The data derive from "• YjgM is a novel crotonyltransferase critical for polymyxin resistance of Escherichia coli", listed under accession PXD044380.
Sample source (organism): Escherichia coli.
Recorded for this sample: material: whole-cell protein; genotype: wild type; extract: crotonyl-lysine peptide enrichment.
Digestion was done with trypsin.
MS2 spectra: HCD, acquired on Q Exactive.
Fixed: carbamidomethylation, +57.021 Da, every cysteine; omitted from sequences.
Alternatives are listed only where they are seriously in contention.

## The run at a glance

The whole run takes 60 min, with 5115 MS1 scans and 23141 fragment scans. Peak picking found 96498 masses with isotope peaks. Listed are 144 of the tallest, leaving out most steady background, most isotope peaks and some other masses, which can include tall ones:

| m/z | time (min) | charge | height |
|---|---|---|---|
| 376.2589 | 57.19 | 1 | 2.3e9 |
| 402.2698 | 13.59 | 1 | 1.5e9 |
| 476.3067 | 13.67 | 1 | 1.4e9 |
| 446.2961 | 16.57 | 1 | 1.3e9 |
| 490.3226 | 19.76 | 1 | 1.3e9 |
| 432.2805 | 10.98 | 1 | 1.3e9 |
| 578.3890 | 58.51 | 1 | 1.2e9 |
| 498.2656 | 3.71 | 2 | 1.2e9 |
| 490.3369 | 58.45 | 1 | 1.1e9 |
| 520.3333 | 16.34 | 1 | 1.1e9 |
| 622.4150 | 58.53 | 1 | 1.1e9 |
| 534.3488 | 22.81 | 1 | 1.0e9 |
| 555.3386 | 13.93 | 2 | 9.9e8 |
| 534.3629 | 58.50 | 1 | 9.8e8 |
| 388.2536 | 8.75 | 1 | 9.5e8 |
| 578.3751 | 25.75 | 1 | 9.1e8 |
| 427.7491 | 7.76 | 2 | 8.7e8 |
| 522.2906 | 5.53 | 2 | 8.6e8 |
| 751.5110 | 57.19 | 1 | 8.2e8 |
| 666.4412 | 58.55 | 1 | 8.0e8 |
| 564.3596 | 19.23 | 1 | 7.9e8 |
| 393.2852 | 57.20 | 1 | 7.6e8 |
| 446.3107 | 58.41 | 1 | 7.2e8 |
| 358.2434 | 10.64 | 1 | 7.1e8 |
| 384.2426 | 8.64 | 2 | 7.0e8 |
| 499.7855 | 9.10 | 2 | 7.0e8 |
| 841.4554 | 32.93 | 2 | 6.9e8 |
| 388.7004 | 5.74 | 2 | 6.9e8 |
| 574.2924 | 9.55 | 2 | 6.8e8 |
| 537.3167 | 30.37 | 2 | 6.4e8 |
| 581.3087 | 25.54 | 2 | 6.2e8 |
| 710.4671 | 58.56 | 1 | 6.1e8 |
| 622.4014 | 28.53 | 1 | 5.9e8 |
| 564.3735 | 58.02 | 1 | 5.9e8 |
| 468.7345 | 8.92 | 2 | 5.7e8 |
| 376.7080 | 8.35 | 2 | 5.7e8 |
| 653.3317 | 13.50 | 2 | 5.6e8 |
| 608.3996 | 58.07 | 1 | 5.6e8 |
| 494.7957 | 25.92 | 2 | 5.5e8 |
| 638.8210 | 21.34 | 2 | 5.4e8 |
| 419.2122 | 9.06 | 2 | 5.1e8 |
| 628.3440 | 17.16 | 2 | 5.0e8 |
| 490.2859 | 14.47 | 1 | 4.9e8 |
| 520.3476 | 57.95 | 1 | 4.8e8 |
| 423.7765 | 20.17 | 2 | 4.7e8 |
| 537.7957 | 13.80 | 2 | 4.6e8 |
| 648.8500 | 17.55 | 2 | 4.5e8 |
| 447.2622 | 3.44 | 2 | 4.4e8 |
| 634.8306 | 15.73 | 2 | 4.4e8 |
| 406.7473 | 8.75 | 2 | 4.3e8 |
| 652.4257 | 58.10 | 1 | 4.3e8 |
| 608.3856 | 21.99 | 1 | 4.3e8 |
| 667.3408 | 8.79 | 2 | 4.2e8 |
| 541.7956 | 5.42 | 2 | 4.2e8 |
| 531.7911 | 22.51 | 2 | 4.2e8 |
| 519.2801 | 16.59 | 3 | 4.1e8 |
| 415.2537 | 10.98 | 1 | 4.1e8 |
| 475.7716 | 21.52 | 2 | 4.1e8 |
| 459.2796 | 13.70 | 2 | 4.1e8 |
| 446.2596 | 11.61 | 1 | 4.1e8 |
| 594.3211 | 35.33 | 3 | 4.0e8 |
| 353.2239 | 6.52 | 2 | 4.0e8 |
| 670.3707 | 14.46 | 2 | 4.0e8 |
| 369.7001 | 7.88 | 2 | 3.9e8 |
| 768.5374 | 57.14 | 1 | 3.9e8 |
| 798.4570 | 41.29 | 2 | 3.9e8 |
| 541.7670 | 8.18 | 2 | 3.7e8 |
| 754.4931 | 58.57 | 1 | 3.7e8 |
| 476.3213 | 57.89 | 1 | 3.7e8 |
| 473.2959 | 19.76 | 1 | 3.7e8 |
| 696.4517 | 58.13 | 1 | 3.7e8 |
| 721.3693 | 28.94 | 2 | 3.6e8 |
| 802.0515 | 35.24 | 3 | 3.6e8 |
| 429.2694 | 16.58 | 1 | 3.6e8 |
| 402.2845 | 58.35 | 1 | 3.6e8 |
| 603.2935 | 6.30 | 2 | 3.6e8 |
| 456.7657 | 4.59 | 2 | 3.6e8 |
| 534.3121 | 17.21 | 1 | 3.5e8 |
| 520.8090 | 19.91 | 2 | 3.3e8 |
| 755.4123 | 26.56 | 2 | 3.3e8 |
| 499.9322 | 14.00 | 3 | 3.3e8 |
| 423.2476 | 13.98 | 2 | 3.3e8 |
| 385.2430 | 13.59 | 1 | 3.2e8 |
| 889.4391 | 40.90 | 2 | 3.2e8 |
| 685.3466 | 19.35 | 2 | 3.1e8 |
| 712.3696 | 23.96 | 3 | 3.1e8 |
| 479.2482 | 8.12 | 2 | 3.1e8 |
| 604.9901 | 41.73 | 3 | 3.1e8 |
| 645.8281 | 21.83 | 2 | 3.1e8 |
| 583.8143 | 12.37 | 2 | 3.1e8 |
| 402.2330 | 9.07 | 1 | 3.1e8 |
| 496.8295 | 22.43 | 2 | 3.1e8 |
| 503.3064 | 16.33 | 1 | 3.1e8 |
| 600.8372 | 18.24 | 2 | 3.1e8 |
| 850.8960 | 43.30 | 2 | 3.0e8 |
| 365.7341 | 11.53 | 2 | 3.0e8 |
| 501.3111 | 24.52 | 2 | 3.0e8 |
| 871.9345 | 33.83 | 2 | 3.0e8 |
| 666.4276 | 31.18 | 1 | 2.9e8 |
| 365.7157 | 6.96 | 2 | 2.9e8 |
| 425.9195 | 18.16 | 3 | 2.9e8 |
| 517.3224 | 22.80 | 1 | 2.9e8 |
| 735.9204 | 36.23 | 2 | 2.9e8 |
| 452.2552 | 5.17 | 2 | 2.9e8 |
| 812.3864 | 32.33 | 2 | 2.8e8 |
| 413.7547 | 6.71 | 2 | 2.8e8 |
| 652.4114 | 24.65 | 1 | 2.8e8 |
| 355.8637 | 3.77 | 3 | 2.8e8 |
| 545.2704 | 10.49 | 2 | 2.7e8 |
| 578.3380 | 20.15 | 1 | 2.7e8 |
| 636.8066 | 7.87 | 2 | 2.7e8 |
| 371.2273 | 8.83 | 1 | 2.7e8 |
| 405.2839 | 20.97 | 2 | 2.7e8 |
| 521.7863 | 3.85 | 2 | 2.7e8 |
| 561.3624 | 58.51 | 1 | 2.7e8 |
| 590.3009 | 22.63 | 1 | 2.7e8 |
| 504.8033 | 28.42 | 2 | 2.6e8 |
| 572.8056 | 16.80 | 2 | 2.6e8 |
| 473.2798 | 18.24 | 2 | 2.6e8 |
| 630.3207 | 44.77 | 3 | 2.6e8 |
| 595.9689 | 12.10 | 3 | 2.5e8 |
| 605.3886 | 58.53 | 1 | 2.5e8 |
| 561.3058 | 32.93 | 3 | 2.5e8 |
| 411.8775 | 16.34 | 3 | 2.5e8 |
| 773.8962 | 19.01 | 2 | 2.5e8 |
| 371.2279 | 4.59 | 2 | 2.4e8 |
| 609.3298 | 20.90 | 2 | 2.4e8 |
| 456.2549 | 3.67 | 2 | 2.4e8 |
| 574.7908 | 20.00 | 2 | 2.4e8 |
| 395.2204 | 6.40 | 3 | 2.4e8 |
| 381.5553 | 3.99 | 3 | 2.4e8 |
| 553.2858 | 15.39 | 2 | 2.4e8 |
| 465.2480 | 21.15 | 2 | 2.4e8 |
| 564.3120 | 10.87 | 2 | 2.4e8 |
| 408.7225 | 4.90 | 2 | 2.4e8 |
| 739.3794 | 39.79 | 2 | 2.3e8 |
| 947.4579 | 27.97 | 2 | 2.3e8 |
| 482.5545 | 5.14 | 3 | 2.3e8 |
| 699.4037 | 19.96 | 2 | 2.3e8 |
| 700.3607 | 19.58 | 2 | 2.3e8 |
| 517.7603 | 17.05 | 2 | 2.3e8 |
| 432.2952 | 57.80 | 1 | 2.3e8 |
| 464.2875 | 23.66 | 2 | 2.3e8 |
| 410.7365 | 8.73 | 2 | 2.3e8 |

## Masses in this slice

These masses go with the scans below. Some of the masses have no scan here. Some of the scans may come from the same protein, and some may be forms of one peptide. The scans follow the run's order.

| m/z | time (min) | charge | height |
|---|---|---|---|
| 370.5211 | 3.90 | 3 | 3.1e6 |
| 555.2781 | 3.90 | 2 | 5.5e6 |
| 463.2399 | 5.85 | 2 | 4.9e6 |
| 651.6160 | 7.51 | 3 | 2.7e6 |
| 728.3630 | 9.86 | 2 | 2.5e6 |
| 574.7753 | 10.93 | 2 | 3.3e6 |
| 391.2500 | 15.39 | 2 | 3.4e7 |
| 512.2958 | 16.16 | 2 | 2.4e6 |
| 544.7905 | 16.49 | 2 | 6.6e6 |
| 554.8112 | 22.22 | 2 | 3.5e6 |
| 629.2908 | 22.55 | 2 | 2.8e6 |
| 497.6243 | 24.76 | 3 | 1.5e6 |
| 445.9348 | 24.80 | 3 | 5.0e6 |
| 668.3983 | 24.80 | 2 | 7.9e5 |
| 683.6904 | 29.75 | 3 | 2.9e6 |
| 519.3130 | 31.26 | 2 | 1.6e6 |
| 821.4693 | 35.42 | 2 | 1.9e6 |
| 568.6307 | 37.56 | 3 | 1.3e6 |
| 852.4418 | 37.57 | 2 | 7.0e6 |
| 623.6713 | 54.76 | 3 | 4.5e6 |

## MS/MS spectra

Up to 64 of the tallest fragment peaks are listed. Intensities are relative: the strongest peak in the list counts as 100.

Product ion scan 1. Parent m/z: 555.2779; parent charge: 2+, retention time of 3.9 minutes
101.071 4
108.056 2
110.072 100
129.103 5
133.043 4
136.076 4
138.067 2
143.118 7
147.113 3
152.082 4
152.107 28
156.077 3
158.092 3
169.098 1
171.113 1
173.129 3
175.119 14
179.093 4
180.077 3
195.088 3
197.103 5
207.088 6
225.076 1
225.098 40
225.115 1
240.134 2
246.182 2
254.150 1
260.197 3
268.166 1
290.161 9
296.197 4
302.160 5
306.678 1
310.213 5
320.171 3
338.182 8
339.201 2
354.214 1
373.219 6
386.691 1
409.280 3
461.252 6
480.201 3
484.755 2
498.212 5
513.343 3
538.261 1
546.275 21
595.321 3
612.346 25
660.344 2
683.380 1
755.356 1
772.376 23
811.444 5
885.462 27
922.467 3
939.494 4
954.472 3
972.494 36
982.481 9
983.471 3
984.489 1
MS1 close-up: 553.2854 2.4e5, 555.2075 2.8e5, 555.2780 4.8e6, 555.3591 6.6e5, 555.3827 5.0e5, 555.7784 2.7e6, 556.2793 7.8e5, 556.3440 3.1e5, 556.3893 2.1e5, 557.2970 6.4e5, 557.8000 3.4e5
Match: HSICPSGK[Crotonyl]R [0.99]
Ions assigned:
imm. H 110.072
b2 225.098
y8 972.494
y7 885.462
y5 612.346
y6 772.376
precursor-H2O^2+ 546.275
y1 175.119
b3 338.182
b2-H2O 207.088
a2 197.103
b4 498.212
imm. C(cam) 133.043
b4-H2O 480.201
y5-NH3 595.321
y1-NH3 158.092
b3-H2O 320.171
y6-NH3 755.356
y6^2+ 386.691
internal GK[Crotonyl] 254.150
y5^2+ 306.678
y2-NH3 354.214

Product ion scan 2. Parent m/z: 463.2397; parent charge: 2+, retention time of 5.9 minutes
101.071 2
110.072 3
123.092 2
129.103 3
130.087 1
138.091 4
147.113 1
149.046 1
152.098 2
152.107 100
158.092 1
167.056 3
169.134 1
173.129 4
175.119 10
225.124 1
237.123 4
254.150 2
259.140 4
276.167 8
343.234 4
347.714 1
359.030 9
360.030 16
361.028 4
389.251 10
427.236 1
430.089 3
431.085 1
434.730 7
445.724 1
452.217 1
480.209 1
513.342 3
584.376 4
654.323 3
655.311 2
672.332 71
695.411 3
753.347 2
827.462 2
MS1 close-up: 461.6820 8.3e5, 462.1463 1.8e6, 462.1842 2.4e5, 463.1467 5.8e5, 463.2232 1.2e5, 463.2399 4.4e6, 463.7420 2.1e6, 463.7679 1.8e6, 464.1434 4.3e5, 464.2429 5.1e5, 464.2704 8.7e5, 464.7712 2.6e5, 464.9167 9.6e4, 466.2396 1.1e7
Match: unknown

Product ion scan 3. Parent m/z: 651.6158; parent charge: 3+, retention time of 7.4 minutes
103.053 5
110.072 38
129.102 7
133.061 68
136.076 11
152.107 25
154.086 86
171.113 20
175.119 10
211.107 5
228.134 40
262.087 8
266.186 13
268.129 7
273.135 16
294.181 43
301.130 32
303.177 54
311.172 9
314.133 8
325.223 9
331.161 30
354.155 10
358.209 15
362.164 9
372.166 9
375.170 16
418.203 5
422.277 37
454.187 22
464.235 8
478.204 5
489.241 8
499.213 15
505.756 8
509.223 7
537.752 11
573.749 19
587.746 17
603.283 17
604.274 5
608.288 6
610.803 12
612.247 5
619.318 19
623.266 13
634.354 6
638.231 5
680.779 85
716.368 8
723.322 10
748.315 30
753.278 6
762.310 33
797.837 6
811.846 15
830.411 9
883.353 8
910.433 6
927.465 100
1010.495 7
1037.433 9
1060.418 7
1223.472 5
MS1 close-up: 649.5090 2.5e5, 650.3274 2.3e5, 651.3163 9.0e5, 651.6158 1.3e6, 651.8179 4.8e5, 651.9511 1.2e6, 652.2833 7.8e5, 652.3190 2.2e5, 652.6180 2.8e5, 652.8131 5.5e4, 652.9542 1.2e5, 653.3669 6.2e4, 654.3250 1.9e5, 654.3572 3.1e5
Match: no reliable match

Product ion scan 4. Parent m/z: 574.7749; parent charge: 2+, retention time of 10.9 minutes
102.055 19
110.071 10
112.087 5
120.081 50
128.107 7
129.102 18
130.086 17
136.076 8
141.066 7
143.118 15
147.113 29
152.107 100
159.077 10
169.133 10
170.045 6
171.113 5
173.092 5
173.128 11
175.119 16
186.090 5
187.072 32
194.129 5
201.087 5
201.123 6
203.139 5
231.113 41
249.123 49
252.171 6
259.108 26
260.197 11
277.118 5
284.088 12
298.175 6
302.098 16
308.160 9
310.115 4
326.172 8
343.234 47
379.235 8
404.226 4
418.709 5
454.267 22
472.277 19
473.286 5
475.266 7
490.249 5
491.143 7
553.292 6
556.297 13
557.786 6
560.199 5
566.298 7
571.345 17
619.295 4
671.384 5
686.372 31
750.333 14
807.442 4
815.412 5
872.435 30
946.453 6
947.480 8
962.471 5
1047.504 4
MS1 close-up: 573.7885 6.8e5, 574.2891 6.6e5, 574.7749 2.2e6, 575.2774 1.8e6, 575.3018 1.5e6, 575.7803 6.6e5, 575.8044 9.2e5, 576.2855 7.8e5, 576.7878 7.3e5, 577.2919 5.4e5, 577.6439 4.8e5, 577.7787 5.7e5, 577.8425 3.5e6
Match: EFGEDVEK[Crotonyl]K [0.99]
Ions assigned:
imm. F 120.081
a2 249.123
y2 343.234
internal GE 187.072
y5 686.372
y7 872.435
y1 147.113
b2-H2O 259.108
y3-H2O 454.267
a1 102.055
y3 472.277
y1-H2O 129.102
y4 571.345
y1-NH3 130.086
internal GED 302.098
internal GED-H2O 284.088
internal GE-CO 159.077
internal EK[Crotonyl]-H2O 308.160
internal EK[Crotonyl] 326.172
internal EK[Crotonyl]-CO 298.175
b2 277.118
y6 815.412
b5-H2O 560.199

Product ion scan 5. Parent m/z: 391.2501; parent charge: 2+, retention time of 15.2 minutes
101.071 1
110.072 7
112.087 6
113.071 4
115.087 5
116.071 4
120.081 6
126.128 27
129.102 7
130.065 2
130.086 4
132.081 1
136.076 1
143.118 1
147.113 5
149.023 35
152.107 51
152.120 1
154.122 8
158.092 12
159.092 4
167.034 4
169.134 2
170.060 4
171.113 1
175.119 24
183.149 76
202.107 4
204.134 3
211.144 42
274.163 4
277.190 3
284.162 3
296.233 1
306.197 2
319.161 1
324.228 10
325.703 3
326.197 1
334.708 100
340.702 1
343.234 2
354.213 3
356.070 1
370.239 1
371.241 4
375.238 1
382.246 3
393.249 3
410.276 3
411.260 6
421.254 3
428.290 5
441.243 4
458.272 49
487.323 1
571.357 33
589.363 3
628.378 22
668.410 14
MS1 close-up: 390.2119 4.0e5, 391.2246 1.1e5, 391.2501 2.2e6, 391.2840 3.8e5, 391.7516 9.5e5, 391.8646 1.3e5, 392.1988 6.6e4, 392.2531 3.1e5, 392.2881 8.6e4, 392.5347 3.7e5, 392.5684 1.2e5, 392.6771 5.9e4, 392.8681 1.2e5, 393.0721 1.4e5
Match: no reliable match

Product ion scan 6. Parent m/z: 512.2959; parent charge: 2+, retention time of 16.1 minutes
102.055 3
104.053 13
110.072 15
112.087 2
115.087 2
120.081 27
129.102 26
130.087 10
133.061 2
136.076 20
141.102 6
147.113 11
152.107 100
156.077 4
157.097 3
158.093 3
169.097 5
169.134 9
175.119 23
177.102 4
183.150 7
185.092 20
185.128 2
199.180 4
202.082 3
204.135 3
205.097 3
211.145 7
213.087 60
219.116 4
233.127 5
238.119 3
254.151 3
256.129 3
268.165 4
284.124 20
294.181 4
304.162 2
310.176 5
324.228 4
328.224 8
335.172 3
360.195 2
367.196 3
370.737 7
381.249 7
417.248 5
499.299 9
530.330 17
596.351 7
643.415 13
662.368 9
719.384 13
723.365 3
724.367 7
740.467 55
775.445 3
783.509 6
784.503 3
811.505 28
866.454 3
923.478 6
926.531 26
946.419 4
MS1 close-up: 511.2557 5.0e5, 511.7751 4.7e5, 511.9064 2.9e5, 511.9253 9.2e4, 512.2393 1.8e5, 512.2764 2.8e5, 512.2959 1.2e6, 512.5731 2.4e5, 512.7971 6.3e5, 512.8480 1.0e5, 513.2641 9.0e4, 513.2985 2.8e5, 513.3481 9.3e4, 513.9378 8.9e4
Match: unidentified

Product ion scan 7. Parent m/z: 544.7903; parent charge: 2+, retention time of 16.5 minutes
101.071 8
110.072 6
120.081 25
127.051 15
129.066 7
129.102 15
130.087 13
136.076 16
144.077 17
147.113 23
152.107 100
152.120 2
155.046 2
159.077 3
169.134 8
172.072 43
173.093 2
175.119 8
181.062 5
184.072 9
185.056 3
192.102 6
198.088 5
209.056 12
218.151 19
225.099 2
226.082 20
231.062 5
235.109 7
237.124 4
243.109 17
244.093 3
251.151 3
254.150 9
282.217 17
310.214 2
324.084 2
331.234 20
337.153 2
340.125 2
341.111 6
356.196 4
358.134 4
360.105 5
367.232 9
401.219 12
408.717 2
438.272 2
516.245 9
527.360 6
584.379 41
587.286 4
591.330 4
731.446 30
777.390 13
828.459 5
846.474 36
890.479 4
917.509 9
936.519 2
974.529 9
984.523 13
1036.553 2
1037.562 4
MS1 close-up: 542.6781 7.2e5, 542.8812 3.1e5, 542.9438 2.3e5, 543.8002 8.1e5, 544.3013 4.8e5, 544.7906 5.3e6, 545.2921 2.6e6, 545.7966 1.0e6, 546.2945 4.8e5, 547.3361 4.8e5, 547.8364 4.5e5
Match: NGADFGK[Crotonyl]LAK [0.99]
Ions assigned:
b2 172.072
y5 584.379
y7 846.474
y6 731.446
imm. F 120.081
y1 147.113
b3-NH3 226.082
y3 331.234
y2 218.151
b3 243.109
internal K[Crotonyl]L-CO 282.217
a2 144.077
y1-H2O 129.102
y1-NH3 130.087
internal FGK[Crotonyl] 401.219
y8 917.509
y9 974.529
internal GK[Crotonyl] 254.150
internal DFGK[Crotonyl] 516.245
internal GK[Crotonyl]L 367.232
internal GA-CO 101.071
internal GA 129.066
y4 527.360
b4-NH3 341.111
y7-H2O 828.459
b4 358.134
internal GAD 244.093
b2-NH3 155.046
internal K[Crotonyl]L 310.214
internal GK[Crotonyl]LA 438.272
b3-H2O 225.099
b4-H2O 340.125

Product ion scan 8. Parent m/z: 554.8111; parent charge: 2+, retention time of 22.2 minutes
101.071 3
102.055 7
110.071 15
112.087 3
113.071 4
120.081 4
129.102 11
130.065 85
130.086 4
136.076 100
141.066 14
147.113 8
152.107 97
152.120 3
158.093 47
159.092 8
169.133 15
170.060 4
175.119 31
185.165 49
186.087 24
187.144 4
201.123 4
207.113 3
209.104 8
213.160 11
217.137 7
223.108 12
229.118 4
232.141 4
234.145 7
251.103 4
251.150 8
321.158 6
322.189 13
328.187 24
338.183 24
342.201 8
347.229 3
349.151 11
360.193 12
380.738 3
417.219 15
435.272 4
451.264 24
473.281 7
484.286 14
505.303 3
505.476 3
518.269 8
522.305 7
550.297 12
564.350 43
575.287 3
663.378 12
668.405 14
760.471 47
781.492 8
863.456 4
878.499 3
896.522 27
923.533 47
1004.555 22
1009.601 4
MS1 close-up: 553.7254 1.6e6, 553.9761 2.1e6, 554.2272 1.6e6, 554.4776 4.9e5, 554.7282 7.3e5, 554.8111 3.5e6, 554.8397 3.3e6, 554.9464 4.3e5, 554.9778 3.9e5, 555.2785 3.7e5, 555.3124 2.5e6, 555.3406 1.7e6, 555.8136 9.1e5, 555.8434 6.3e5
Match: NAYK[Crotonyl]LIYR [0.99]
Ions assigned:
imm. Y 136.076
y6 923.533
y5 760.471
a2 158.093
y4 564.350
y1 175.119
y2 338.183
b2 186.087
y3 451.264
b3 349.151
a3 321.158
imm. R-NH3 112.087
y5^2+ 380.738
Looks chimeric with: VLDLIAHISK, charge 2, m/z 554.84; its peaks: y1 147.113, b2 213.160, y2 234.145, b3 328.187, y3 347.229, y4 484.286, y6 668.405, y7 781.492, y8 896.522, y9 1009.601

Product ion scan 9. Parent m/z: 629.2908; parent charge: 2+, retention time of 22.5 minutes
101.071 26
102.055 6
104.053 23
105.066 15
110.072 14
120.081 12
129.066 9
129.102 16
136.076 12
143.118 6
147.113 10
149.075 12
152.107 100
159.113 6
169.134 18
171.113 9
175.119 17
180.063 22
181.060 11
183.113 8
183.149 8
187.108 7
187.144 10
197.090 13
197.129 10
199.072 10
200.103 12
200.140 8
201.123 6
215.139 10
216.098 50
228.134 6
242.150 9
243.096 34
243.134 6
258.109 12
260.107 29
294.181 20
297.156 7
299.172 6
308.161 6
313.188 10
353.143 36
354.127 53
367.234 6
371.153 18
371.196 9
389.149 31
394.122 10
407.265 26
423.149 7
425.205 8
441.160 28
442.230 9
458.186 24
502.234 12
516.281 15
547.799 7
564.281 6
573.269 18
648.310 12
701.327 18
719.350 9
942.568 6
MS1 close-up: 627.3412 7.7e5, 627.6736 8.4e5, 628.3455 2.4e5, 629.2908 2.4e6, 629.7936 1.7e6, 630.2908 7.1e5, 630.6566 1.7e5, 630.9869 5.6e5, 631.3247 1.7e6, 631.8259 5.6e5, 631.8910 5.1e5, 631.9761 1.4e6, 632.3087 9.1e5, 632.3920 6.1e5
Match: no confident match

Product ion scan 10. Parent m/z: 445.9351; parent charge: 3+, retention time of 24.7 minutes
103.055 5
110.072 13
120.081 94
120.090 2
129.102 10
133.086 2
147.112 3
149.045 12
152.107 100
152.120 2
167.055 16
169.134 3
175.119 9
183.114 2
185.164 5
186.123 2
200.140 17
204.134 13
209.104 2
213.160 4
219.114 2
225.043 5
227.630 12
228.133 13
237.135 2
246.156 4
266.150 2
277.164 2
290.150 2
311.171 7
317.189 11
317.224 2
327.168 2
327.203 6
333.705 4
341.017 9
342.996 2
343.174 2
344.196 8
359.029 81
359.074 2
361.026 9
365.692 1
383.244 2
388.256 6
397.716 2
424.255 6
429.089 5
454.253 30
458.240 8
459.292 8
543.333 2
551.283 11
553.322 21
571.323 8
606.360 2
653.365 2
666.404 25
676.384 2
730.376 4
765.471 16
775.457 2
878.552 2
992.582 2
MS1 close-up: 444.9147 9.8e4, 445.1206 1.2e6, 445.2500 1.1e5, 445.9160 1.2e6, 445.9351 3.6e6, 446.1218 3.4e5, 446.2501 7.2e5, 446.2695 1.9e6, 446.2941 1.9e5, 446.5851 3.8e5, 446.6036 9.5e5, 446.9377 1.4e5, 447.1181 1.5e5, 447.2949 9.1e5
Match: FK[Crotonyl]NLVLVHAAR [0.99]
Ions assigned:
imm. F 120.081
y4 454.253
y6 666.404
y5 553.322
internal NL-CO 200.140
y7 765.471
imm. H 110.072
internal NL 228.133
y4^2+ 227.630
y3 317.189
y1 175.119
b2 344.196
b3 458.240
b4 571.323
internal K[Crotonyl]N 311.171
internal K[Crotonyl]NL 424.255
internal NLV 327.203
internal LV-CO 185.164
internal LV 213.160
y2 246.156
y6^2+ 333.705
y4-NH3^2+ 219.114
y5^2+ 277.164
y8 878.552
internal HA 209.104
y7^2+ 383.244
a4 543.333
b2-NH3 327.168
internal VH 237.135
b5-NH3 653.365

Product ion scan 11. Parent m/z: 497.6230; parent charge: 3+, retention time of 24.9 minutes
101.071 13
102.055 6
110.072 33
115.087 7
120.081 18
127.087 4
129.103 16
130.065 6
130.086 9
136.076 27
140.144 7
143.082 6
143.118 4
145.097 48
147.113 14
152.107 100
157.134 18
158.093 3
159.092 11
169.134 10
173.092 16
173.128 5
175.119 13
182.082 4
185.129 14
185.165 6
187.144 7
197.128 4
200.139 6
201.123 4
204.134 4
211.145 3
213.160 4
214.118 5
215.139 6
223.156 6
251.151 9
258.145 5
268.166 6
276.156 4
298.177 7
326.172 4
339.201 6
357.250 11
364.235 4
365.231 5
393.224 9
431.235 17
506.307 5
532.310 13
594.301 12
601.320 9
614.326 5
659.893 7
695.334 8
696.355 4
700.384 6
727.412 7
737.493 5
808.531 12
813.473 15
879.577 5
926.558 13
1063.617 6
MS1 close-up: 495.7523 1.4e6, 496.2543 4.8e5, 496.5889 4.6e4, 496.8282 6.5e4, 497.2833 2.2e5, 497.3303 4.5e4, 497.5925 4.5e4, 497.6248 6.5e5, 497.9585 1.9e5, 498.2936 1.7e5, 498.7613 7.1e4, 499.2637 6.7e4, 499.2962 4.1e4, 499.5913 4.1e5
Match: TAAALHILVK[Crotonyl]EEK [0.99]
Ions assigned:
a2 145.097
imm. H 110.072
b2 173.092
y1-H2O 129.103
y6 813.473
y1 147.113
y8^2+ 532.310
y7 926.558
y4 601.320
internal AALH 393.224
y1-NH3 130.086
y11^2+ 659.893
y8 1063.617
y5 700.384
imm. E 102.055
y2-H2O 258.145
internal AAA 214.118
internal LHI 364.235
y2 276.156

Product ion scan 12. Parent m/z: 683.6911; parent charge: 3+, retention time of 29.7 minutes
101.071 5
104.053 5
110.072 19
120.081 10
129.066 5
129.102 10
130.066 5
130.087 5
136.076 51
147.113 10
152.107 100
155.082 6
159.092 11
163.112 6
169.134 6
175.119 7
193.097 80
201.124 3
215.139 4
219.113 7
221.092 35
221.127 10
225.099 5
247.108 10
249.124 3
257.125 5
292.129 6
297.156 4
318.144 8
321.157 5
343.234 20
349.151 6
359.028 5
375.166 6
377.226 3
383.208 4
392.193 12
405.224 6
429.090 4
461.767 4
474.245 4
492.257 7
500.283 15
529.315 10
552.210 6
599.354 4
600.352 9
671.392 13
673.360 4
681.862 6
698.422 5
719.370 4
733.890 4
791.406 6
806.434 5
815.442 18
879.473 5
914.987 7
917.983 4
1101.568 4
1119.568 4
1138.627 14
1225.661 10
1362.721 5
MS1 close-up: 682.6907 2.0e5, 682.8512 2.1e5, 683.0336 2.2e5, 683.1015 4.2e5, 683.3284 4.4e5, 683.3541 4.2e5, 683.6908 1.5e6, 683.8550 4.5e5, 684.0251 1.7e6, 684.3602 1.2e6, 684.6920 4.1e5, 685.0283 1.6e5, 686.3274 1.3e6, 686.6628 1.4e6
Match: GYAGAPGIHSPEQIAAWK[Crotonyl]K [0.99]
Ions assigned:
a2 193.097
imm. Y 136.076
b2 221.092
y2 343.234
imm. H 110.072
y14^2+ 815.442
y9 1138.627
y5 671.392
imm. W 159.092
y1-H2O 129.102
y1 147.113
y3 529.315
y10 1225.661
y4 600.352
internal PGIHS 492.257
y17^2+ 914.987
b3 292.129
internal PG 155.082
internal PGIH 405.224
b4 349.151
y11^2+ 681.862
internal HS 225.099
internal AG 129.066
y16^2+ 879.473
y1-NH3 130.087
y11 1362.721
imm. Q 101.071
a4 321.157
y14-H2O^2+ 806.434
internal AGAP 297.156
internal WK[Crotonyl] 383.208

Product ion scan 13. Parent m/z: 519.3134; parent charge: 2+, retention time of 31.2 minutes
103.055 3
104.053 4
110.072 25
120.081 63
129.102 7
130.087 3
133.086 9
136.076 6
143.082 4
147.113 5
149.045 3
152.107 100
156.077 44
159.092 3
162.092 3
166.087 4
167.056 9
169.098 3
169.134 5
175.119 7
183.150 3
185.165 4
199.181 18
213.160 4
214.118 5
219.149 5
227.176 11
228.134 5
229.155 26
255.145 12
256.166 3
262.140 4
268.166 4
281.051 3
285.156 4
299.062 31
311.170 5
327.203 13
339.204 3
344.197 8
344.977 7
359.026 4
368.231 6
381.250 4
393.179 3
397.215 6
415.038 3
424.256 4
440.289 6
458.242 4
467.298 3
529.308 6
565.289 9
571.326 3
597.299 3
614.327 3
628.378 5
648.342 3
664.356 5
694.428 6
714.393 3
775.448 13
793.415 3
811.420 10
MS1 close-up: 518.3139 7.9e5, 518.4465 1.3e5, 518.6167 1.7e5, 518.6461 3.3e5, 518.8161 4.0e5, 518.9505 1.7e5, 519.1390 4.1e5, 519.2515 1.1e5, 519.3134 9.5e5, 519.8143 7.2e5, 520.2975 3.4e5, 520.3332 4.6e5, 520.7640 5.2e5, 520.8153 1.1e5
Relative to scan 10, the neutral mass is about 298.17 Da lighter. Recurring here: scan 10's b2, b3 and b4. Moved by the same mass: scan 10's y4 to 156.077 (y1 here), y5 to 255.145 (y2 here), y6 to 368.231 (y3 here), y7 to 467.298 (y4 here).
Match: FK[Crotonyl]NLVLVH [0.90]
Ions assigned:
imm. F 120.081
y1 156.077
imm. H 110.072
internal NLV 327.203
y2 255.145
b2 344.197
y3 368.231
internal NLVL 440.289
y6 694.428
b3 458.242
internal K[Crotonyl]NL 424.256
b4 571.326
y6-NH3^2+ 339.204
y4 467.298

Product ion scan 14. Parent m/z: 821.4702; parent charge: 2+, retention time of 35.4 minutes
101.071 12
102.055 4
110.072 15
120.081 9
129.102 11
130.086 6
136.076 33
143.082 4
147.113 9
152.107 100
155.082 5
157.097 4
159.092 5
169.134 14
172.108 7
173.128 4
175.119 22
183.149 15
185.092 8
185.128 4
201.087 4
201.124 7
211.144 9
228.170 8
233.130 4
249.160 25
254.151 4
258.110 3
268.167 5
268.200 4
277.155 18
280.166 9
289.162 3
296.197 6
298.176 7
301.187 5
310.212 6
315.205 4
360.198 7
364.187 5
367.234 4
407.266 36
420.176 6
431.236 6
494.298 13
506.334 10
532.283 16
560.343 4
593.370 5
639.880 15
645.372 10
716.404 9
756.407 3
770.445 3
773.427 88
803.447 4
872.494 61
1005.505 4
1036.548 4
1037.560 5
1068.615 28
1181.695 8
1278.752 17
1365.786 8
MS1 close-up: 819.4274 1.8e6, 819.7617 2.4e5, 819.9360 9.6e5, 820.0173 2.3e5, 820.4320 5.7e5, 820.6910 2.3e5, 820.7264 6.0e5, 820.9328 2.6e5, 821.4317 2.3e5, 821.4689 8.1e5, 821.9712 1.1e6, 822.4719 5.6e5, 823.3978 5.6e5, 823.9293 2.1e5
Match: LYSPLK[Crotonyl]VGAITAANR [0.99]
Ions assigned:
y8 773.427
y9 872.494
internal PLK[Crotonyl] 407.266
imm. Y 136.076
y10 1068.615
a2 249.160
y1 175.119
b2 277.155
y12 1278.752
y5 532.283
y12^2+ 639.880
internal PL-CO 183.149
internal SPLK[Crotonyl] 494.298
internal VG-CO 129.102
y6 645.372
internal PLK[Crotonyl]V 506.334
internal SPL-H2O 280.166
y7 716.404
internal PL 211.144
y13 1365.786
y11 1181.695
internal SP 185.092
internal SPL 298.176
y3 360.198
y4 431.236
internal LK[Crotonyl] 310.212
internal K[Crotonyl]V 296.197
b3 364.187
internal VG 157.097
internal AI 185.128
internal K[Crotonyl]V-CO 268.200
internal AA 143.082
y8-NH3 756.407
b6 770.445
y2 289.162

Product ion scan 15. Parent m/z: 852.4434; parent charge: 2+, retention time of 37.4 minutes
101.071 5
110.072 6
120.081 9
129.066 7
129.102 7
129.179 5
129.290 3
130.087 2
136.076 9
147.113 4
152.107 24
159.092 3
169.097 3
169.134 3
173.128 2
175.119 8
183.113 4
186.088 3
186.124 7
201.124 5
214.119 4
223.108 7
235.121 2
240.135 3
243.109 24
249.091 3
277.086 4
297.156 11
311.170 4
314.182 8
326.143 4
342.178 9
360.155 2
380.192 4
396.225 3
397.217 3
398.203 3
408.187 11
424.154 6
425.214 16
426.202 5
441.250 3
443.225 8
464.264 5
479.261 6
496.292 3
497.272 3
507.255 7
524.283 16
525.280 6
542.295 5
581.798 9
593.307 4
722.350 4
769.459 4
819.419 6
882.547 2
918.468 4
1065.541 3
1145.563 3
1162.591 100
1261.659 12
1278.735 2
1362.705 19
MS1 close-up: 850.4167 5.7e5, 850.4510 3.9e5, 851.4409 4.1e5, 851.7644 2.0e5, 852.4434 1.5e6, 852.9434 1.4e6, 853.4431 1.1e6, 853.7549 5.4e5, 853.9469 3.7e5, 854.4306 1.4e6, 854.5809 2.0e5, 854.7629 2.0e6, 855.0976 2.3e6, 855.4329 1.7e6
Match: GANVTVPFK[Crotonyl]EEAFAR [0.99]
Ions assigned:
y9 1162.591
b3 243.109
y11 1362.705
b5-H2O 425.214
b6-H2O 524.283
y10 1261.659
b4 342.178
y9^2+ 581.798
imm. F 120.081
a4 314.182
y1 175.119
b5 443.225
internal NV-CO 186.124
b2 129.066
b5-NH3 426.202
y4 464.264
b6 542.295
internal VT 201.124
a2 101.071
y5 593.307
y7 918.468
y6 722.350
internal VT-H2O 183.113
internal NV 214.119
y8 1065.541
internal PFK[Crotonyl] 441.250
y9-NH3 1145.563
internal AN 186.088
internal VT-CO 173.128

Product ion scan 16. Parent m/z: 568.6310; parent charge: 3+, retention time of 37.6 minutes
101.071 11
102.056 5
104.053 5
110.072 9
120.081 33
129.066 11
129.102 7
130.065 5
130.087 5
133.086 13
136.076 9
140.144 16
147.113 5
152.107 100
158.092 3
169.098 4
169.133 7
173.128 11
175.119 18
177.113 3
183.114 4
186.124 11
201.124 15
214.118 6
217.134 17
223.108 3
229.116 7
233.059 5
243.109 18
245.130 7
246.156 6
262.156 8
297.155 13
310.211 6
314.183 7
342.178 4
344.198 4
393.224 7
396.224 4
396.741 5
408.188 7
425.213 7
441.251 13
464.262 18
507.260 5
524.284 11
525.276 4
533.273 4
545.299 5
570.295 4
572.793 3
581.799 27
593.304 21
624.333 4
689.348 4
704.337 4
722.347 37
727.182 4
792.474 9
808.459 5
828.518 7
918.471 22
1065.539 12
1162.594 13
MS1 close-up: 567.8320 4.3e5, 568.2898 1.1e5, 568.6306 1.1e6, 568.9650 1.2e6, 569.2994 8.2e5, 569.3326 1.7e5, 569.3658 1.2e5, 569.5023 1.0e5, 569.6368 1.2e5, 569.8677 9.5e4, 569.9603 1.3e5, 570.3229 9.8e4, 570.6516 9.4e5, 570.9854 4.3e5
Same neutral mass as scan 15, in a different charge state and at about the same time. Shared peaks include scan 15's y1, y4, y5, y6, y7, y8, y9 and y9^2+.
Match: GANVTVPFK[Crotonyl]EEAFAR [0.99]
Ions assigned:
y6 722.347
imm. F 120.081
y9^2+ 581.799
y7 918.471
y5 593.304
b3 243.109
y4 464.262
y1 175.119
internal PF-CO 217.134
internal VT 201.124
internal PFK[Crotonyl] 441.251
y5^2+ 297.155
y9 1162.594
y8 1065.539
b6-H2O 524.284
b2 129.066
a2 101.071
internal VT-CO 173.128
internal NV-CO 186.124
internal PF 245.130
a4 314.183
y3 393.224
b5-H2O 425.213
internal NV 214.118
y2 246.156
imm. E 102.056
internal PFK[Crotonyl]E 570.295
internal FK[Crotonyl] 344.198
y8^2+ 533.273
internal VT-H2O 183.114
b4 342.178
y6-H2O 704.337
y9-H2O^2+ 572.793
y1-NH3 158.092

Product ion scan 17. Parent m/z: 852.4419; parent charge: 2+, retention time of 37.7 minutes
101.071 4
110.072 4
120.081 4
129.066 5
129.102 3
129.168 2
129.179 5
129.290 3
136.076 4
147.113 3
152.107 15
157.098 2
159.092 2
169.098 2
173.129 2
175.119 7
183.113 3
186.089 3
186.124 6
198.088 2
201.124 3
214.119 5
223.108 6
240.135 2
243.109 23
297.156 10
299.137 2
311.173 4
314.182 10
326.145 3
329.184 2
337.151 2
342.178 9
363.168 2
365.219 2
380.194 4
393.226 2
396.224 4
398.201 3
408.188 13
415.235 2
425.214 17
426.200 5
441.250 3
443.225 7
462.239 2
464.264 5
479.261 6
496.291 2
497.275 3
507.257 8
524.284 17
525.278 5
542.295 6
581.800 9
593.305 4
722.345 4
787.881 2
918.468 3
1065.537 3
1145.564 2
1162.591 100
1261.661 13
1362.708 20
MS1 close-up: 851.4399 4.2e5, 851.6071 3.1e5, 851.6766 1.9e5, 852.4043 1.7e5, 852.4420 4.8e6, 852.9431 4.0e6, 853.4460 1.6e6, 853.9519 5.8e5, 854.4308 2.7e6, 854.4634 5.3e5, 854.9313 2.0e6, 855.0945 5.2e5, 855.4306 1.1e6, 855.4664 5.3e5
Same neutral mass as scan 16, in a different charge state and at about the same time. The peaks in common include scan 16's y3, y4, y5, y6, y7, y8, y9 and y9^2+.
Match: GANVTVPFK[Crotonyl]EEAFAR [0.99]
Ions assigned:
y9 1162.591
b3 243.109
y11 1362.708
b5-H2O 425.214
b6-H2O 524.284
y10 1261.661
a4 314.182
b4 342.178
y9^2+ 581.800
y1 175.119
b5 443.225
internal NV-CO 186.124
b6 542.295
y4 464.264
b5-NH3 426.200
b2 129.066
internal NV 214.119
y5 593.305
imm. F 120.081
y6 722.345
a2 101.071
internal VT-H2O 183.113
y7 918.468
y8 1065.537
internal VT 201.124
internal AN 186.089
internal PFK[Crotonyl] 441.250
internal VT-CO 173.129
y9-NH3 1145.564
y3 393.226

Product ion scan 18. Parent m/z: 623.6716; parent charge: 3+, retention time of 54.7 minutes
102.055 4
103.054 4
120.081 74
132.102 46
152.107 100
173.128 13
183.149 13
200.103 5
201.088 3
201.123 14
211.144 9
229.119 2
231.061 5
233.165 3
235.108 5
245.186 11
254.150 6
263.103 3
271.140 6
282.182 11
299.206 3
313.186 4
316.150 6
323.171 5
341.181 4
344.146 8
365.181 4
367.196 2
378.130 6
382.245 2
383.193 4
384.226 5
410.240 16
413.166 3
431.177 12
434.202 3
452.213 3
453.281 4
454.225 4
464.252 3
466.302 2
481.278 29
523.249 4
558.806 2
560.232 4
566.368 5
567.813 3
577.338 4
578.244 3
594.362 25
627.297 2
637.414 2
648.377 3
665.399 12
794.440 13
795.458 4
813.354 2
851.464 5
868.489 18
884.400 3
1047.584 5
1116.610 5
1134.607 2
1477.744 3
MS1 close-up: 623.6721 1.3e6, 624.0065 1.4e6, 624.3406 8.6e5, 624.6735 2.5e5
Match: not identified

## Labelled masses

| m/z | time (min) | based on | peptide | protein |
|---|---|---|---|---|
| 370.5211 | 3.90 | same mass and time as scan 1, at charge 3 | HSICPSGK[Crotonyl]R | ppiC |
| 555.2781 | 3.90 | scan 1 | HSICPSGK[Crotonyl]R | ppiC |
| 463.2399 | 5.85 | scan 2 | no label | - |
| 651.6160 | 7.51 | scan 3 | no label | - |
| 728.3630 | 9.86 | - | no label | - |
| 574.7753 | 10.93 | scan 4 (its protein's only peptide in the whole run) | EFGEDVEK[Crotonyl]K | ubiK (rests on one peptide) |
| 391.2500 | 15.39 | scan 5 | no label | - |
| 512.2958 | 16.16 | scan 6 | no label | - |
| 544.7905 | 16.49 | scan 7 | NGADFGK[Crotonyl]LAK | ppiC |
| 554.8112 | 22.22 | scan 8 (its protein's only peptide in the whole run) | NAYK[Crotonyl]LIYR | lpxA (rests on one peptide) |
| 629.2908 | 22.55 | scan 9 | no label | - |
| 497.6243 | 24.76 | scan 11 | TAAALHILVK[Crotonyl]EEK | ppiC |
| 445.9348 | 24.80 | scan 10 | FK[Crotonyl]NLVLVHAAR | fpr |
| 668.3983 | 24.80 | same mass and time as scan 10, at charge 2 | FK[Crotonyl]NLVLVHAAR | fpr |
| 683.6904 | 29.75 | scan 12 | GYAGAPGIHSPEQIAAWK[Crotonyl]K | nemA |
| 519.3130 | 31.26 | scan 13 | FK[Crotonyl]NLVLVH | fpr |
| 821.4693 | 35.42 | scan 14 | LYSPLK[Crotonyl]VGAITAANR | nemA |
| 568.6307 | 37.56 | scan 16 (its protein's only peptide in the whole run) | GANVTVPFK[Crotonyl]EEAFAR | aroE (rests on one peptide) |
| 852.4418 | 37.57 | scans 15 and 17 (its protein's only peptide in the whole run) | GANVTVPFK[Crotonyl]EEAFAR | aroE (rests on one peptide) |
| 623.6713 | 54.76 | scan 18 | no label | - |

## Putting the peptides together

- Scans 1, 7 and 11: 3 peptides of Peptidyl-prolyl cis-trans isomerase C (ppiC, P0A9L7). These scans cover residues 4-16, 27-36 and 38-46 of its 93 residues.
- Scans 10 and 13: 2 peptides of Flavodoxin/ferredoxin--NADP reductase (fpr, P28861). These scans cover residues 134-144 of its 248 residues.
- Scans 12 and 14: 2 peptides of N-ethylmaleimide reductase (nemA, P77258). These scans cover residues 6-20 and 68-86 of its 365 residues.